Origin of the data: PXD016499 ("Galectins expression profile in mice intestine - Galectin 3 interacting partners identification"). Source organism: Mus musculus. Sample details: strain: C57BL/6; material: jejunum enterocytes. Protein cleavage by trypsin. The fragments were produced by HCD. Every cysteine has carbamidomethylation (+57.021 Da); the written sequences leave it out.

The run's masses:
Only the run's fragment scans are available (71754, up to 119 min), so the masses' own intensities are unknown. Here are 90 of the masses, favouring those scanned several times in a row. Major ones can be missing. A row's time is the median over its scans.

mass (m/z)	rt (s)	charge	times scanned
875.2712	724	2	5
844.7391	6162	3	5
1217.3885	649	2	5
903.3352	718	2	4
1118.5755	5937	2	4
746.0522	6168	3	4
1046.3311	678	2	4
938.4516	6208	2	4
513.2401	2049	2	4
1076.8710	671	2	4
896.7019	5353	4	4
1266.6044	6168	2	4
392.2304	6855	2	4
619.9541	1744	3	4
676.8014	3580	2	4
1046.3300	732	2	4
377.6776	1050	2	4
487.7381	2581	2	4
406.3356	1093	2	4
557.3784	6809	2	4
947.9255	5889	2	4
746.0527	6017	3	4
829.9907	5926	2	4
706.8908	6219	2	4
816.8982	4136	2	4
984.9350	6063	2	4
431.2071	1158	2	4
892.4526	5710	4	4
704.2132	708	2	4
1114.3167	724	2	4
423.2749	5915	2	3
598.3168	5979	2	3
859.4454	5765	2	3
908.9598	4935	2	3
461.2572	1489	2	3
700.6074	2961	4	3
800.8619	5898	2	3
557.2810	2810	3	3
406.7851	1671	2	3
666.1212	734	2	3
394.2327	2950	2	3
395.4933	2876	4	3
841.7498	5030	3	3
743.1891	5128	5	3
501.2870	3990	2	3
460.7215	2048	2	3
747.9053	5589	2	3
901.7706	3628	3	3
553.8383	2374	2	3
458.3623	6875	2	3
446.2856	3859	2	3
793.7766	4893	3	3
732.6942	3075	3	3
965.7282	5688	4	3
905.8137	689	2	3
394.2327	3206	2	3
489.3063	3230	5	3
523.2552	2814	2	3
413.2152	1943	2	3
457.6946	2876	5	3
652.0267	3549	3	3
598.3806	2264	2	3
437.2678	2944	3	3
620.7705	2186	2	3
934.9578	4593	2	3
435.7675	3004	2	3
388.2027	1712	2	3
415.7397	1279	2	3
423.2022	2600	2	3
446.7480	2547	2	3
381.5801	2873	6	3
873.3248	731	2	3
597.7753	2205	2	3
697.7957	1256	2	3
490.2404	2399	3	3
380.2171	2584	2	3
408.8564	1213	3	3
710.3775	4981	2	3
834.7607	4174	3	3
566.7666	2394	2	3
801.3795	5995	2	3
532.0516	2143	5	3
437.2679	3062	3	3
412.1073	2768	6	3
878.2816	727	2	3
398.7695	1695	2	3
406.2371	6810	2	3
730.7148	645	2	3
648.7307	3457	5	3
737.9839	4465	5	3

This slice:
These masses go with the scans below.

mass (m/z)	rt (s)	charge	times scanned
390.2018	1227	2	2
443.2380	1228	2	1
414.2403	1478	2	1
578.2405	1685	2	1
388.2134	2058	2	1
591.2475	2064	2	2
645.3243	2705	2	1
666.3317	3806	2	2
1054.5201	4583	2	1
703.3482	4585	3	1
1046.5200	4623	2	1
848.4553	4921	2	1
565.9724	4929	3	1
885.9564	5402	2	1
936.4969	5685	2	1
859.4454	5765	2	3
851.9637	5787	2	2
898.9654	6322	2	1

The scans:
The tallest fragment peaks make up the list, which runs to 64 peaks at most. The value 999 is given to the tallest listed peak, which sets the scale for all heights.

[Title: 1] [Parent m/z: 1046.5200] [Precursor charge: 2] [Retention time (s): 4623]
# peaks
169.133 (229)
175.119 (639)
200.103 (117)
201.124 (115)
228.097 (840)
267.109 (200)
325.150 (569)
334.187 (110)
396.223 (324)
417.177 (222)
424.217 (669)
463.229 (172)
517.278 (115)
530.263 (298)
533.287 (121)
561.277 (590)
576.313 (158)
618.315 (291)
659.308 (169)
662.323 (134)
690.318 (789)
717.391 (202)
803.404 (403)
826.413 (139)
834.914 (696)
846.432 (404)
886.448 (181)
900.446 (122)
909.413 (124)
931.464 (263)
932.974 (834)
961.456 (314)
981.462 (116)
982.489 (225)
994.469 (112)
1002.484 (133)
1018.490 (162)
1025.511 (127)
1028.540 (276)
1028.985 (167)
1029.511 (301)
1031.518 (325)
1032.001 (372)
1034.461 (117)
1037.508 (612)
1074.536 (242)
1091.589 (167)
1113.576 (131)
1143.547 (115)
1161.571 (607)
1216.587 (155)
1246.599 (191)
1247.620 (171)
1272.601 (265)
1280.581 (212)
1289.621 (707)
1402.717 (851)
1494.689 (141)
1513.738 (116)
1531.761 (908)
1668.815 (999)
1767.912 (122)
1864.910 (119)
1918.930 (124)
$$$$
Top hit: [Delta:H(2)C(2)]-SNPVHEIQSLDEVTNLDR
Match confidence: 0.90
Labelled peaks:
ion	m/z
y14	1668.815
y13	1531.761
y12	1402.717
b2	228.097
y16(2+)	932.974
b6	690.318
y11	1289.621
y14(2+)	834.914
b4	424.217
y1	175.119
precursor-H2O(2+)	1037.508
y10	1161.571
b5	561.277
b3	325.150
y7	846.432
b7	803.404
a4	396.223
y8	961.456
y5	618.315
y11-NH3	1272.601
b8	931.464
y9	1074.536
y6	717.391
internal HE	267.109
b11	1246.599
internal PVHE	463.229
b9	1018.490
internal PVHEI	576.313
a6	662.323
b10-H2O	1113.576
y15	1767.912
y16	1864.910
a2	200.103
y13-H2O	1513.738
internal SL	201.124
y4	517.278
y10-H2O	1143.547
internal PVH	334.187

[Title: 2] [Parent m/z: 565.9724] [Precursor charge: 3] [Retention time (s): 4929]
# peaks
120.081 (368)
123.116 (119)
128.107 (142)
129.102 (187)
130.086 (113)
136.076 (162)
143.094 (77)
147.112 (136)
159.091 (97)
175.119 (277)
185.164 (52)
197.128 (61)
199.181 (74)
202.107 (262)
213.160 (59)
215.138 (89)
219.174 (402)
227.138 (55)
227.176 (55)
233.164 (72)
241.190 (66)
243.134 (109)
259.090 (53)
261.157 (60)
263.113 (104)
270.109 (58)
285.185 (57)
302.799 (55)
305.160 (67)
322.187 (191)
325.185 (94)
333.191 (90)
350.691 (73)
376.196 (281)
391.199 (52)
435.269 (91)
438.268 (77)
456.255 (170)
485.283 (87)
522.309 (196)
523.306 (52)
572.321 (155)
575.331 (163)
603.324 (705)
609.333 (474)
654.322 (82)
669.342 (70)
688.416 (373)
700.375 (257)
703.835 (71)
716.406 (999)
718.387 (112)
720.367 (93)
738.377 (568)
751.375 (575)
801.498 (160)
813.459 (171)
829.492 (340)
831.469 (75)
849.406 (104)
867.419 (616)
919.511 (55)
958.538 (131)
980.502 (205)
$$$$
Top hit: RGELFLLEESSIFR
Match confidence: 0.99
Labelled peaks:
ion	m/z
b6	716.406
b5	603.324
y7	867.419
y6	738.377
y5	609.333
a6	688.416
imm F	120.081
b7	829.492
y1	175.119
y8	980.502
y2	322.187
b4	456.255
a5	575.331
a7	801.498
b8	958.538
internal EL	243.134
y7-H2O	849.406
y6-H2O	720.367
y3	435.269
internal EL-CO	215.138
internal LL-CO	199.181
internal LF-CO	233.164
y2-NH3	305.160
internal LF	261.157
internal LL	227.176
internal EE	259.090

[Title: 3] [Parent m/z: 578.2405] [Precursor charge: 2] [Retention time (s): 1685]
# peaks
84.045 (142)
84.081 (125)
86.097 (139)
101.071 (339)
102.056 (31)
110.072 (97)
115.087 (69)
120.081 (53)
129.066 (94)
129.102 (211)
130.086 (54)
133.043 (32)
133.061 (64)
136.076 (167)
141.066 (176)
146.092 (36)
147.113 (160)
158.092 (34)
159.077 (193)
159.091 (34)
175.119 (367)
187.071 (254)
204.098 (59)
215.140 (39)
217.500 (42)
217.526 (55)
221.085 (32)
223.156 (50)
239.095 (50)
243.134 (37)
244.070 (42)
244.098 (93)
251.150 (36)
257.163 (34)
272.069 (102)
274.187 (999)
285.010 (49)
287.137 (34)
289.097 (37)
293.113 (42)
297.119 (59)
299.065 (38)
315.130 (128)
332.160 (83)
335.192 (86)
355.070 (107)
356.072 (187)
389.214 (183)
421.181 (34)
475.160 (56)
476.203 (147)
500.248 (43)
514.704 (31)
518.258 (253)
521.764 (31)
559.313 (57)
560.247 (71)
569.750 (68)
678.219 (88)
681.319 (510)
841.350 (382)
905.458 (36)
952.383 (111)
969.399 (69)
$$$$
Top hit: ADQCYEDVR
Match confidence: 0.99
Labelled peaks:
ion	m/z
y2	274.187
y5	681.319
y6	841.350
y1	175.119
imm Q	101.071
b2	187.071
y4	518.258
a2	159.077
y3	389.214
imm Y	136.076
y7-H2O(2+)	476.203
imm E-H2O	84.045
b3	315.130
y7-NH3	952.383
y5-H2O(2+)	332.160
b3-H2O	297.119
b4	475.160
y4-H2O	500.248
internal YE	293.113
internal QC	289.097
y6(2+)	421.181
y2-NH3	257.163
y1-NH3	158.092
a3	287.137
imm C(cam)	133.043
imm E	102.056

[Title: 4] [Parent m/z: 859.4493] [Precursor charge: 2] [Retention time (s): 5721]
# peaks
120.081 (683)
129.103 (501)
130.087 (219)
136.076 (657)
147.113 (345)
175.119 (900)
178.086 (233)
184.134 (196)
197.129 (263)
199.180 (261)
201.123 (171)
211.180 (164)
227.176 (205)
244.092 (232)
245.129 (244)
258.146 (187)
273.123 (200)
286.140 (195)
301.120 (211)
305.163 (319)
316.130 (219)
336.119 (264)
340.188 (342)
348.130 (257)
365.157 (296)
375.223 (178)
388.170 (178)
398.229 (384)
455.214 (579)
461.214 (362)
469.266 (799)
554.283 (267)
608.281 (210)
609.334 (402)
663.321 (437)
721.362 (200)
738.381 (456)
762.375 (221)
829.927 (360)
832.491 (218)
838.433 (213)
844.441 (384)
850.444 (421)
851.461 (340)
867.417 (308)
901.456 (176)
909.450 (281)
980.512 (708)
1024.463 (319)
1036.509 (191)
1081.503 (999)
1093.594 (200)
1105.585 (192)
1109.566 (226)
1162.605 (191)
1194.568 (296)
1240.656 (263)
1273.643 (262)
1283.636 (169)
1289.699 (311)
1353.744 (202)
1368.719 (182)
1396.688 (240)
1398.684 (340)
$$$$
Relative to scan 2, this peptide measures about 21.99 Da heavier. Shared peaks include that scan's y1, y5 and y7. Moved by the same mass: scan 2's b6 to 738.381, b7 to 851.461, b8 to 980.512.
Top hit: RGELFLLEESSIFR with a sodium ion in place of a proton (+21.982 Da); the site is not settled
Match confidence: 0.90
Labelled peaks:
ion	m/z
y1	175.119
b8	980.512
imm F	120.081
b6	738.381
precursor-H2O(2+)	850.444
y5	609.334
b4-NH3	461.214
b7	851.461
y2-NH3	305.163
y7	867.417
b3	365.157
y10	1240.656
b3-NH3	348.130
b12	1396.688
b9	1109.566
b5-NH3	608.281
y11	1353.744
b6-NH3	721.362
y9	1093.594
a12	1368.719
b11	1283.636

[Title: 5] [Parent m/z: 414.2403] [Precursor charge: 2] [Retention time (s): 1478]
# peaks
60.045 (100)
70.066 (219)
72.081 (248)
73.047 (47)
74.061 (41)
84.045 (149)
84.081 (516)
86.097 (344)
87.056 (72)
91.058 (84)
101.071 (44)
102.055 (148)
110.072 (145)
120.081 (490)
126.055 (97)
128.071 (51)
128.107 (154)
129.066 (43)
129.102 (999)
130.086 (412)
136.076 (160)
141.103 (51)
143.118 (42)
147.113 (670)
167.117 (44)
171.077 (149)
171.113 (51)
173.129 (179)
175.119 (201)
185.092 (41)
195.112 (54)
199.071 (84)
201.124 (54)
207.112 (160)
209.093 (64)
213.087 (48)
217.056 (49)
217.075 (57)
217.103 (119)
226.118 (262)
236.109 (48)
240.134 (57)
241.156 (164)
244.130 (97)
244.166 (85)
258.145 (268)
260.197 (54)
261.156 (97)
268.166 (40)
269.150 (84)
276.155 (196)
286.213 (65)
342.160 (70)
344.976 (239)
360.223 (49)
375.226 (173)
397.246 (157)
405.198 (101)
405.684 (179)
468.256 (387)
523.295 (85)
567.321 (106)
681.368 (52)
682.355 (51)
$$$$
Top hit: [Delta:H(2)C(2)]-RGLDVNK
Match confidence: 0.80
Alternative assignments: another sequence or form (prob. 0.20)
Labelled peaks:
ion	m/z
y1-H2O	129.102
y1	147.113
imm K-NH3	84.081
y1-NH3	130.086
b4	468.256
imm L/I	86.097
b4-NH3(2+)	226.118
imm V	72.081
b5	567.321
y2-NH3	244.130
y2	261.156
imm N	87.056
b6	681.368
y3	360.223

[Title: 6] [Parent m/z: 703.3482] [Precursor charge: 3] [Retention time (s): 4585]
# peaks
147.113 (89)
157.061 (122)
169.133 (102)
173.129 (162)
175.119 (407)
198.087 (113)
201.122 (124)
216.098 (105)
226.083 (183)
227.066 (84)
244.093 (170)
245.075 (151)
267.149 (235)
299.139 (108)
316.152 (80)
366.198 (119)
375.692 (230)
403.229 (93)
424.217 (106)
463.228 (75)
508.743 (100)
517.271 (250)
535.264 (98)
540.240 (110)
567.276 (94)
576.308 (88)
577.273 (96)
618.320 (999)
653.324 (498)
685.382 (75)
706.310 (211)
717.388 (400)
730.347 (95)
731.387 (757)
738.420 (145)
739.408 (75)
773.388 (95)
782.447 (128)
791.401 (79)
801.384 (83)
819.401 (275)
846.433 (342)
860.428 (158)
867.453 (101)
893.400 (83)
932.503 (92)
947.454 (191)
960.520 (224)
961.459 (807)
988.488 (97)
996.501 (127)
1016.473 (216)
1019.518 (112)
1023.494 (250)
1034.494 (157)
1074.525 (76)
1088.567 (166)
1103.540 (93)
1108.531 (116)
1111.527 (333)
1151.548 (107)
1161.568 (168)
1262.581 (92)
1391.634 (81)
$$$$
Compared with scan 1, the neutral mass is about 16.00 Da heavier. Shared peaks include that scan's y1, y4, y5, y6, y7, y8, y9 and y10. Moved by the same mass: that scan's b2 to 244.093, b5 to 577.273, b6 to 706.310, b7 to 819.401, b8 to 947.454.
Top hit: [Acetyl]-SNPVHEIQSLDEVTNLDR
Match confidence: 0.85
Alternative assignments: another sequence or form (prob. 0.15)
Labelled peaks:
ion	m/z
y5	618.320
y8	961.459
y1	175.119
y6	717.388
y7	846.433
b7	819.401
y4	517.271
b9-H2O	1016.473
b6	706.310
b8	947.454
b2-H2O	226.083
b2	244.093
y10	1161.568
internal SL-CO	173.129
b9	1034.494
internal DE	245.075
internal SL	201.122
a2	216.098
b9-H2O(2+)	508.743
b5	577.273
y3	403.229
b11	1262.581
b2-NH3	227.066
b7-H2O	801.384
b12	1391.634
internal SLD	316.152
a7	791.401
y9	1074.525
internal PVHE	463.228

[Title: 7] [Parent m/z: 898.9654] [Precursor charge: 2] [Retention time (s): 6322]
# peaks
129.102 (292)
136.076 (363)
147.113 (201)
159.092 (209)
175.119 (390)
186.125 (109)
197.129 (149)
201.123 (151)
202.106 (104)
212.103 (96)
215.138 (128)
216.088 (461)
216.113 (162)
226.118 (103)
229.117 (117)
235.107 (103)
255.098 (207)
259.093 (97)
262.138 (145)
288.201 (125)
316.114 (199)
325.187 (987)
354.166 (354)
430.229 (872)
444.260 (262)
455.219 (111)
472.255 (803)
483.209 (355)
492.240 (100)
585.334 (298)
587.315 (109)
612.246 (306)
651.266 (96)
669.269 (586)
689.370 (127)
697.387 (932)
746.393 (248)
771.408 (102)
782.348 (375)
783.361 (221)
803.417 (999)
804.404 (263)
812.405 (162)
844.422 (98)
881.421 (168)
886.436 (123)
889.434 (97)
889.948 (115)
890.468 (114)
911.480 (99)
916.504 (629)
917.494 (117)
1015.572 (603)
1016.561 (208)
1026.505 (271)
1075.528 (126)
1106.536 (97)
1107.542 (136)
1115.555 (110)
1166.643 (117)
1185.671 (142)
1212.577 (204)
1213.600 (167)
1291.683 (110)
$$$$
Top hit: [Delta:H(2)C(2)]-LGQFLWDVDPGLPADK
Match confidence: 0.90
Labelled peaks:
ion	m/z
b3	325.187
y7	697.387
y4	430.229
b4	472.255
b5	585.334
y1-H2O	129.102
y10	1026.505
a4	444.260
imm W	159.092
y11	1212.577
y1	147.113
y8	812.405
b2	197.129
y2	262.138
b7	886.436
precursor-H2O(2+)	889.948
precursor-NH3(2+)	890.468
b6	771.408
y9	911.480

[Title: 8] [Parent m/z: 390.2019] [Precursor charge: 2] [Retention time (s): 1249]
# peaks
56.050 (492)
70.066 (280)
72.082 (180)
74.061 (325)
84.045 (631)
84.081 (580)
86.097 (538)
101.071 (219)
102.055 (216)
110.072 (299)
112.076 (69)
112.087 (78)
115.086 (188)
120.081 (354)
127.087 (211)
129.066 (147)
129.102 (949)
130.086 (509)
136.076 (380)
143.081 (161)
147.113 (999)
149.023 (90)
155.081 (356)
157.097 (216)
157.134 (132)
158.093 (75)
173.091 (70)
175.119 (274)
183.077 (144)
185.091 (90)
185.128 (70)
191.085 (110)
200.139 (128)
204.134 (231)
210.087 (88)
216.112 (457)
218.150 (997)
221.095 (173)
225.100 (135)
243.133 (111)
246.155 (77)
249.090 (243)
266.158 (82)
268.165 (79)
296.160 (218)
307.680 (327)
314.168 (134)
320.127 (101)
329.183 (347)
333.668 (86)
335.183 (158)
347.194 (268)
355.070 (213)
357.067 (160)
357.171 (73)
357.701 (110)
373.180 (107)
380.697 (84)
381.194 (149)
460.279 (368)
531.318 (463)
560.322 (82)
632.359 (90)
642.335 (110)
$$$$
Top hit: M[Oxidation]TALEAK
Match confidence: 0.99
Labelled peaks:
ion	m/z
y1	147.113
y2	218.150
y1-H2O	129.102
imm E-H2O	84.045
imm K-NH3	84.081
imm L/I	86.097
y1-NH3	130.086
y5	531.318
y4	460.279
y3-H2O	329.183
y6-H2O(2+)	307.680
imm T	74.061
y3	347.194
b2	249.090
imm E	102.055
a2	221.095
precursor-H2O(2+)	381.194
y2-H2O	200.139
b3	320.127
b2-CH4SO	185.091
y6	632.359
y5(2+)	266.158

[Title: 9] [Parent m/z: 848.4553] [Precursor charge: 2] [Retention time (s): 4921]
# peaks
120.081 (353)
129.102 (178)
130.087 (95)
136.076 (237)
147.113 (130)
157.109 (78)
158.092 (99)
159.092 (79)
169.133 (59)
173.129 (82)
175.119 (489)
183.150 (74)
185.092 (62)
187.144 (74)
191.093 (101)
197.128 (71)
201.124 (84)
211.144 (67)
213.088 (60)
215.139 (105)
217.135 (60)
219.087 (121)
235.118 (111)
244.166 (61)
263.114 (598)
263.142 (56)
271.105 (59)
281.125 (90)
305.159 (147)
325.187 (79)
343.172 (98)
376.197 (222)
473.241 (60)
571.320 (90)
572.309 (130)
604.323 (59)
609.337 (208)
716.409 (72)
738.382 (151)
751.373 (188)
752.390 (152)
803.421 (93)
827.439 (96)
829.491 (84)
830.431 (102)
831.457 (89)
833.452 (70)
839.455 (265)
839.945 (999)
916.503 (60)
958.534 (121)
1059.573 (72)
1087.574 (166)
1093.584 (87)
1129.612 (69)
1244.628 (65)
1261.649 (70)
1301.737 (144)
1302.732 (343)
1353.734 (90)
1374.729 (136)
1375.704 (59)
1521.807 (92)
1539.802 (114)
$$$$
The same neutral mass as scan 2, at another charge and at about the same time. Shared peaks include scan 2's b6, b7, b8, y1, y5 and y6.
Top hit: RGELFLLEESSIFR
Match confidence: 0.99
Labelled peaks:
ion	m/z
precursor-NH3(2+)	839.945
y1	175.119
imm F	120.081
precursor-H2O(2+)	839.455
y5	609.337
b9	1087.574
b13-H2O(2+)	752.390
y6	738.382
y2-NH3	305.159
b12	1374.729
b8	958.534
y13	1539.802
y1-NH3	158.092
b3	343.172
b13	1521.807
y11	1353.734
y9	1093.584
b7	829.491
internal SI	201.124
internal SI-CO	173.129
y1-H2O	157.109
b6	716.409
b11	1261.649
b11-NH3	1244.628

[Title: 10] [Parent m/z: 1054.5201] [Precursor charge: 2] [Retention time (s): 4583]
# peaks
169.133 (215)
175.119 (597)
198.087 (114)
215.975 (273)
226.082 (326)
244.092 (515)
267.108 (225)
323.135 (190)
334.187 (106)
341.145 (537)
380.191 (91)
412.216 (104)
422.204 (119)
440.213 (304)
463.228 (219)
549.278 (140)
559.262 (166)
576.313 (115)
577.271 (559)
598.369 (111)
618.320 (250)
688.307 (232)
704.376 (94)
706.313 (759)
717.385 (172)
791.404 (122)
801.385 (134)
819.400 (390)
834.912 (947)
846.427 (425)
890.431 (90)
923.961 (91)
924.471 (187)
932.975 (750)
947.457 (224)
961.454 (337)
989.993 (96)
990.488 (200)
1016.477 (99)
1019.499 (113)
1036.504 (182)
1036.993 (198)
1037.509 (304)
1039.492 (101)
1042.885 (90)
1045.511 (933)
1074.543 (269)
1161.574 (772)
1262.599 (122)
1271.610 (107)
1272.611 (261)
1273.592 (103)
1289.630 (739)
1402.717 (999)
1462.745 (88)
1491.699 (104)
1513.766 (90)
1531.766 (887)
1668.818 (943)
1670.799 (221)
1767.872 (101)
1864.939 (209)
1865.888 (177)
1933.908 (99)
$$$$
The same neutral mass as scan 6, at another charge and at about the same time. Shared peaks include that scan's b11, y1, y5, y6, y7, y8, y9 and y10.
Top hit: [Acetyl]-SNPVHEIQSLDEVTNLDR
Match confidence: 0.90
Labelled peaks:
ion	m/z
y12	1402.717
y14(2+)	834.912
y14	1668.818
precursor-H2O(2+)	1045.511
y13	1531.766
y10	1161.574
b6	706.313
y16(2+)	932.975
y11	1289.630
y1	175.119
b5	577.271
b3	341.145
b2	244.092
y7	846.427
b7	819.400
y8	961.454
b2-H2O	226.082
b4	440.213
y9	1074.543
y11-NH3	1272.611
y5	618.320
b6-H2O	688.307
internal HE	267.108
b8	947.457
internal PVHE	463.228
y16	1864.939
y17(2+) 13C	990.488
b3-H2O	323.135
y6	717.385
b5-H2O	559.262
a5	549.278
b7-H2O	801.385
b11	1262.599
a7	791.404
b4-H2O	422.204
internal PVHEI	576.313
y11-H2O	1271.610
internal PVH	334.187
a4	412.216
y15	1767.872
b17	1933.908
b9-H2O	1016.477
y17(2+)	989.993
internal PVHEIQ	704.376
y16-H2O(2+)	923.961
internal HEI	380.191

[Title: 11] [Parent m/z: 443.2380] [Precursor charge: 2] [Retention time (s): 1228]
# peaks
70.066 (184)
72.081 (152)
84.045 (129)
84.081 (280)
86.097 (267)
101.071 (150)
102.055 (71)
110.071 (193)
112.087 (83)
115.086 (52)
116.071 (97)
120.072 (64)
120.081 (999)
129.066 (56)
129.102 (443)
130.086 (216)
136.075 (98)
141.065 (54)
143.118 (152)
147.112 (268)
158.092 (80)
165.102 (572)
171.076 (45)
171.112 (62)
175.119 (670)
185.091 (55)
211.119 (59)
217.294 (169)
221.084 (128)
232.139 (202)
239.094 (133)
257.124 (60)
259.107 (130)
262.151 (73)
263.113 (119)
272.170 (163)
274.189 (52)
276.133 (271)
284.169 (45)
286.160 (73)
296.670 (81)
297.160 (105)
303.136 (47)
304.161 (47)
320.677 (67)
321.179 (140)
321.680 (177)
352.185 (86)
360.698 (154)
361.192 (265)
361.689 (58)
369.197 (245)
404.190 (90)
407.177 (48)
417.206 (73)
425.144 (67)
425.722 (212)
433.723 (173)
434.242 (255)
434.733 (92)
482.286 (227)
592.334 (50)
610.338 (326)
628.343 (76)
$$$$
Top hit: FQQLHGR
Match confidence: 0.98
Labelled peaks:
ion	m/z
imm F	120.081
y1	175.119
y5	610.338
b2	276.133
imm L/I	86.097
y6-NH3(2+)	361.192
y3	369.197
y4	482.286
y2	232.139
imm H	110.071
imm Q	101.071
b2-NH3	259.107
imm Q-NH3	84.045
y5-NH3(2+)	297.160
b3	404.190
imm R-NH3	112.087
y1-NH3	158.092
internal QQ	257.124

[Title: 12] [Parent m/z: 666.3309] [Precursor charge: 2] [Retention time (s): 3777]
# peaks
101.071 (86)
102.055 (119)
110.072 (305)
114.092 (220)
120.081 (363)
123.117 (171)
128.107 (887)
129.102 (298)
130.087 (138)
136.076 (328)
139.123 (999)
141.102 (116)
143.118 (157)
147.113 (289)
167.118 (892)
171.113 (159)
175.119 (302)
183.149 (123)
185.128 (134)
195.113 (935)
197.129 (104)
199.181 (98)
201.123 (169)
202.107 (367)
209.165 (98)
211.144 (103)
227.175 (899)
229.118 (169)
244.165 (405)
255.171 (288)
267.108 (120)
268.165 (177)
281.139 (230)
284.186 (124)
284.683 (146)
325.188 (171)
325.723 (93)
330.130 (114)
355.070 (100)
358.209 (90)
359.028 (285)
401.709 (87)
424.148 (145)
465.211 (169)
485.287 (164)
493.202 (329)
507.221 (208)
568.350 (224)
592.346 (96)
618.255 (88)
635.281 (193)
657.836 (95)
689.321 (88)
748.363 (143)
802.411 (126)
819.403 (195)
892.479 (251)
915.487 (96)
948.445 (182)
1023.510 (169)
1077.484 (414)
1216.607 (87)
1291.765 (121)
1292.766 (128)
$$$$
Top hit: [Acetyl]-LVEEAIQCAEK
Match confidence: 0.70
Alternative assignments: another sequence or form (prob. 0.30)
Labelled peaks:
ion	m/z
a2	227.175
a1	128.107
y9	1077.484
y1-H2O	129.102
y1	147.113
b2	255.171
y4	507.221
y7	819.403
y5	635.281
y8	948.445
y6	748.363
y1-NH3	130.087
imm E	102.055
internal EEA	330.130
y5-NH3	618.255
imm Q	101.071

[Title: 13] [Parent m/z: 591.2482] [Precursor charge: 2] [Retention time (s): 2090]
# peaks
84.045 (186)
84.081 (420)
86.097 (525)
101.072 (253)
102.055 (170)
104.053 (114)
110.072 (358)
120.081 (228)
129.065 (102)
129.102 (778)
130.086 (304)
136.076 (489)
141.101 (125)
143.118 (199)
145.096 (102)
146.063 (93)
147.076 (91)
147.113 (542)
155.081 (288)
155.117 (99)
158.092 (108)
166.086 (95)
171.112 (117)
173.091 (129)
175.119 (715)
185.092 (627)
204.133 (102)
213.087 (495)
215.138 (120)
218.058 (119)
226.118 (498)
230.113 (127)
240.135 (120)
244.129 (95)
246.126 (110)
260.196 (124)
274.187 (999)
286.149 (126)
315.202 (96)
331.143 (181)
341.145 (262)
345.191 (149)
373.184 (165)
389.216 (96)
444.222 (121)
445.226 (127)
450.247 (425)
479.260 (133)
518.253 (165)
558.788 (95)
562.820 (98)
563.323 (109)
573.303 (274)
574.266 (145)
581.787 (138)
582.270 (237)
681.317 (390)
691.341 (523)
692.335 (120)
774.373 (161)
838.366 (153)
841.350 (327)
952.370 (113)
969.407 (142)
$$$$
Compared with scan 3, this peptide measures about 26.02 Da heavier. Recurring here: that scan's y1, y2, y3, y4, y5 and y6. Shifted by that mass: that scan's b2 to 213.087, b3 to 341.145.
Top hit: [Delta:H(2)C(2)]-ADQCYEDVR
Match confidence: 0.85
Alternative assignments: another sequence or form (prob. 0.15)
Labelled peaks:
ion	m/z
y2	274.187
y1	175.119
a2	185.092
b2	213.087
imm Y	136.076
y5	681.317
y6	841.350
b3	341.145
imm Q	101.072
imm E-H2O	84.045
imm E	102.055
y4	518.253
y7	969.407
y1-NH3	158.092
y3	389.216

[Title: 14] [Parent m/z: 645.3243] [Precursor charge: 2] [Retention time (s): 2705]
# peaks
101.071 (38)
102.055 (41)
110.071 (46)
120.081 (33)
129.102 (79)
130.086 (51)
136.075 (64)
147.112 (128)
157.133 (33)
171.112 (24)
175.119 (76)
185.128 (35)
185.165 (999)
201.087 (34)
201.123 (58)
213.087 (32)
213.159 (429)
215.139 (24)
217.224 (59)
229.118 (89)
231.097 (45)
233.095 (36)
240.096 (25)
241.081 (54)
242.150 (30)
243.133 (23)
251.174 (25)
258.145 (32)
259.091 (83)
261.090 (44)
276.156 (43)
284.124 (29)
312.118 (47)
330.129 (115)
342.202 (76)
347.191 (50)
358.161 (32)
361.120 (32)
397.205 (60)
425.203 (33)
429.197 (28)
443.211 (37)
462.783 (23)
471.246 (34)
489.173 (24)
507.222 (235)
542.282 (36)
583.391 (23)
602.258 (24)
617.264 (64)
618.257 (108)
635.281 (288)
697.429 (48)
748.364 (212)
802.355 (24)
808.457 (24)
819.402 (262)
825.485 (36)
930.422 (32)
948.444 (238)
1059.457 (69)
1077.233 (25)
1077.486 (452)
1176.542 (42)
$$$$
Top hit: LVEEAIQCAEK
Match confidence: 0.99
Labelled peaks:
ion	m/z
a2	185.165
y9	1077.486
b2	213.159
y5	635.281
y7	819.402
y8	948.444
y4	507.222
y6	748.364
y1	147.112
internal EEA	330.129
y5-NH3	618.257
internal VE	229.118
internal EE	259.091
y1-H2O	129.102
b3	342.202
y5-H2O	617.264
internal VE-CO	201.123
internal EE-H2O	241.081
y1-NH3	130.086
y3	347.191
internal EEA-H2O	312.118
internal EE-CO	231.097
y2	276.156
imm E	102.055
imm Q	101.071
internal EEAI	443.211
b5	542.282
internal AI	185.128
b4	471.246
internal EA	201.087
internal AI-CO	157.133
y2-H2O	258.145
internal VEE	358.161
internal CAE	361.120
internal IQ	242.150
internal VEEA	429.197
internal QCAE	489.173

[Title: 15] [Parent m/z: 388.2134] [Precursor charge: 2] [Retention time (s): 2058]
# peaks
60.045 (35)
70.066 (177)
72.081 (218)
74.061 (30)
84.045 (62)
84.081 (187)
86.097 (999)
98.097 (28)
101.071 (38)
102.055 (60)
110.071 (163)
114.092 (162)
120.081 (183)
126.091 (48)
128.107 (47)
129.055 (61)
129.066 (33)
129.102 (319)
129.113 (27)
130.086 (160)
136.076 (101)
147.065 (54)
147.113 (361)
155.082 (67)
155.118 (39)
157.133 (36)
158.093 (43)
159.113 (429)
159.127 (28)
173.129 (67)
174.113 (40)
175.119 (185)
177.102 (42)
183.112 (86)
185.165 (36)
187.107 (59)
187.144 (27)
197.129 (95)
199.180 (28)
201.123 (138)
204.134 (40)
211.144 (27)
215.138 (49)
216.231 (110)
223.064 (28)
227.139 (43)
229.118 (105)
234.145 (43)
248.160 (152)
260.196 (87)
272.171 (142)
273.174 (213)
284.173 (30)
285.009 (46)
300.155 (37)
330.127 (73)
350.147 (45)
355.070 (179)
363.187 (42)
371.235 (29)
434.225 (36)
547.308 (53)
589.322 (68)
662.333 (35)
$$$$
Top hit: LDLADTK
Match confidence: 0.99
Labelled peaks:
ion	m/z
imm L/I	86.097
y1	147.113
y1-H2O	129.102
imm K-NH3	84.081
y1-NH3	130.086
y2	248.160
a2	201.123
b2	229.118
y5	547.308
y3	363.187
internal DLA	300.155
y4	434.225
y6	662.333
imm T	74.061

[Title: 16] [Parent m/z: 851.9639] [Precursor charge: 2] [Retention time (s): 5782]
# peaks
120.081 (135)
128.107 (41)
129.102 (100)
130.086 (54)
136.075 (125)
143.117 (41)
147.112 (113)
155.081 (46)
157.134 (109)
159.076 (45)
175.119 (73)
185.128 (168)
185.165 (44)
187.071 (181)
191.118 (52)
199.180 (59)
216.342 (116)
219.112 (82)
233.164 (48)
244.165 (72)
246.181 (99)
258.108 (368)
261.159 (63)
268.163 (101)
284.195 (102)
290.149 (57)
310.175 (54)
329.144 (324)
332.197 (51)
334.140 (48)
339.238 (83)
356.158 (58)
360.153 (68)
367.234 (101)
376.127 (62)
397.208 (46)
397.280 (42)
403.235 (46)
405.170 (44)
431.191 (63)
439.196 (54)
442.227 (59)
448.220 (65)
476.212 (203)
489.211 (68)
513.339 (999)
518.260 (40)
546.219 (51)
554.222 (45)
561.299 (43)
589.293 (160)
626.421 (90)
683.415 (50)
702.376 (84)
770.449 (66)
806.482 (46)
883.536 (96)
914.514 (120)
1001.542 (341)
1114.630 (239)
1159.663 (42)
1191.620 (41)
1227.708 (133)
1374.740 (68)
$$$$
Top hit: DAAAFLLSCQIPGLVK
Match confidence: 0.99
Labelled peaks:
ion	m/z
y5	513.339
b3	258.108
y9	1001.542
b4	329.144
y10	1114.630
b5	476.212
b2	187.071
b6	589.293
imm F	120.081
y11	1227.708
y8	914.514
y1	147.112
internal PGLV	367.234
internal IPG	268.163
y1-H2O	129.102
y2	246.181
y6	626.421
b7	702.376
internal AF	219.112
internal LSCQ	489.211
a5	448.220
internal FL	261.159
internal SCQ	376.127
internal AAF	290.149
y1-NH3	130.086
internal AF-CO	191.118
internal AFL	332.197
internal FL-CO	233.164
internal PG	155.081
internal AAFL	403.235
a2	159.076
a6	561.299

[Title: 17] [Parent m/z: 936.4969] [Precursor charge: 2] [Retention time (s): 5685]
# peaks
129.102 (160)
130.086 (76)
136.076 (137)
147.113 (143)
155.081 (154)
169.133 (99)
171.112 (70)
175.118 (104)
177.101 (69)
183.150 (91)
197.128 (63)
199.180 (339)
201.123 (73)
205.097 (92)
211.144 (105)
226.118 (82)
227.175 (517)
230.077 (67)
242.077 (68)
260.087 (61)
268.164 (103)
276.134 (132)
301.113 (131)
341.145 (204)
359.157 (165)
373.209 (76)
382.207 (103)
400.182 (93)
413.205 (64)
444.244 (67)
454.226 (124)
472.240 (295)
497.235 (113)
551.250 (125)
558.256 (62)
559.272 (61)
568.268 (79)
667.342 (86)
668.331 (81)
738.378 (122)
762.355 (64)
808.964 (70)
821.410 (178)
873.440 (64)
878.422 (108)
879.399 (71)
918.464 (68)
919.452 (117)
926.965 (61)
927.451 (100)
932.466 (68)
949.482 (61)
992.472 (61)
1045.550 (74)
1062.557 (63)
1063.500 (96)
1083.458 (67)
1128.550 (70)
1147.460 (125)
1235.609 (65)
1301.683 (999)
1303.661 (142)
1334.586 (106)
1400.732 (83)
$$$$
Top hit: DGSVLVPAALQPYLGTDR
Match confidence: 0.90
Labelled peaks:
ion	m/z
y12	1301.683
b5	472.240
b4-H2O	341.145
y7	821.410
b4	359.157
imm Y	136.076
b5-H2O	454.226
y1	175.118
internal VPA	268.164
y13	1400.732
b3-H2O	242.077
a5	444.244
y9	1062.557
b3	260.087
y8	949.482

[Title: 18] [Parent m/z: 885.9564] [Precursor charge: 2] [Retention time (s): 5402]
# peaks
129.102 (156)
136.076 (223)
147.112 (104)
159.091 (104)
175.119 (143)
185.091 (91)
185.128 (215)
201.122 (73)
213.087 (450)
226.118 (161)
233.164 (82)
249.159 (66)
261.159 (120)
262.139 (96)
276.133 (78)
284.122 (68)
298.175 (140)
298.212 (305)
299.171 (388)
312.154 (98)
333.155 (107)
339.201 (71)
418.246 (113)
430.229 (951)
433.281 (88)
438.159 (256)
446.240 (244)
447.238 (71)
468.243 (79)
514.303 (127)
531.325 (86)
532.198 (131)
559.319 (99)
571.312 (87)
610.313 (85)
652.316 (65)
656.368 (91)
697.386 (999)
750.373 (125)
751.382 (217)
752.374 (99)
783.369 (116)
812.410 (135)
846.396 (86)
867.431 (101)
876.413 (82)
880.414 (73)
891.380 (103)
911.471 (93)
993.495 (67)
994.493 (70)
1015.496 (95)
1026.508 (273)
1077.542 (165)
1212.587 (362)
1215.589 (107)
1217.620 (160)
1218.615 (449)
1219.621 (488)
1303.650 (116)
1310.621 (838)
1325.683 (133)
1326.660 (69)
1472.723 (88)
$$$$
Against scan 7, the neutral mass is about 26.02 Da lighter. Recurring here: scan 7's y1, y2, y4, y7, y8, y9, y10 and y11. Shifted by that mass: that scan's b3 to 299.171, b4 to 446.240, b5 to 559.319.
Top hit: LGQFLWDVDPGLPADK
Match confidence: 0.99
Labelled peaks:
ion	m/z
y7	697.386
y4	430.229
b3	299.171
y11	1212.587
y10	1026.508
b4	446.240
y1-H2O	129.102
y8	812.410
y12	1325.683
a4	418.246
internal GQF	333.155
y1	147.112
imm W	159.091
b5	559.319
internal VDP	312.154
y2	262.139
y9	911.471
y13	1472.723
a5	531.325
y9-H2O(2+)	447.238
internal GLPA	339.201
internal PAD	284.122

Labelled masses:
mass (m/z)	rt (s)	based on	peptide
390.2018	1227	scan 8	M[Oxidation]TALEAK
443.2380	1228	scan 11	FQQLHGR
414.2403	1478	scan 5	[Delta:H(2)C(2)]-RGLDVNK (uncertain)
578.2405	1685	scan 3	ADQCYEDVR
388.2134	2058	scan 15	LDLADTK
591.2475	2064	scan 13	[Delta:H(2)C(2)]-ADQCYEDVR
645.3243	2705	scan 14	LVEEAIQCAEK
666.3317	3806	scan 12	[Acetyl]-LVEEAIQCAEK (uncertain)
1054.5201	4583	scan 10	[Acetyl]-SNPVHEIQSLDEVTNLDR
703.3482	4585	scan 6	[Acetyl]-SNPVHEIQSLDEVTNLDR
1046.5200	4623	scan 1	[Delta:H(2)C(2)]-SNPVHEIQSLDEVTNLDR
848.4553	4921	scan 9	RGELFLLEESSIFR
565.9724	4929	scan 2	RGELFLLEESSIFR
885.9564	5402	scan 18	LGQFLWDVDPGLPADK
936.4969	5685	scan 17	DGSVLVPAALQPYLGTDR
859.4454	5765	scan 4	RGELFLLEESSIFR with a sodium ion in place of a proton (+21.982 Da) (unlocalised)
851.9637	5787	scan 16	DAAAFLLSCQIPGLVK
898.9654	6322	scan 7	[Delta:H(2)C(2)]-LGQFLWDVDPGLPADK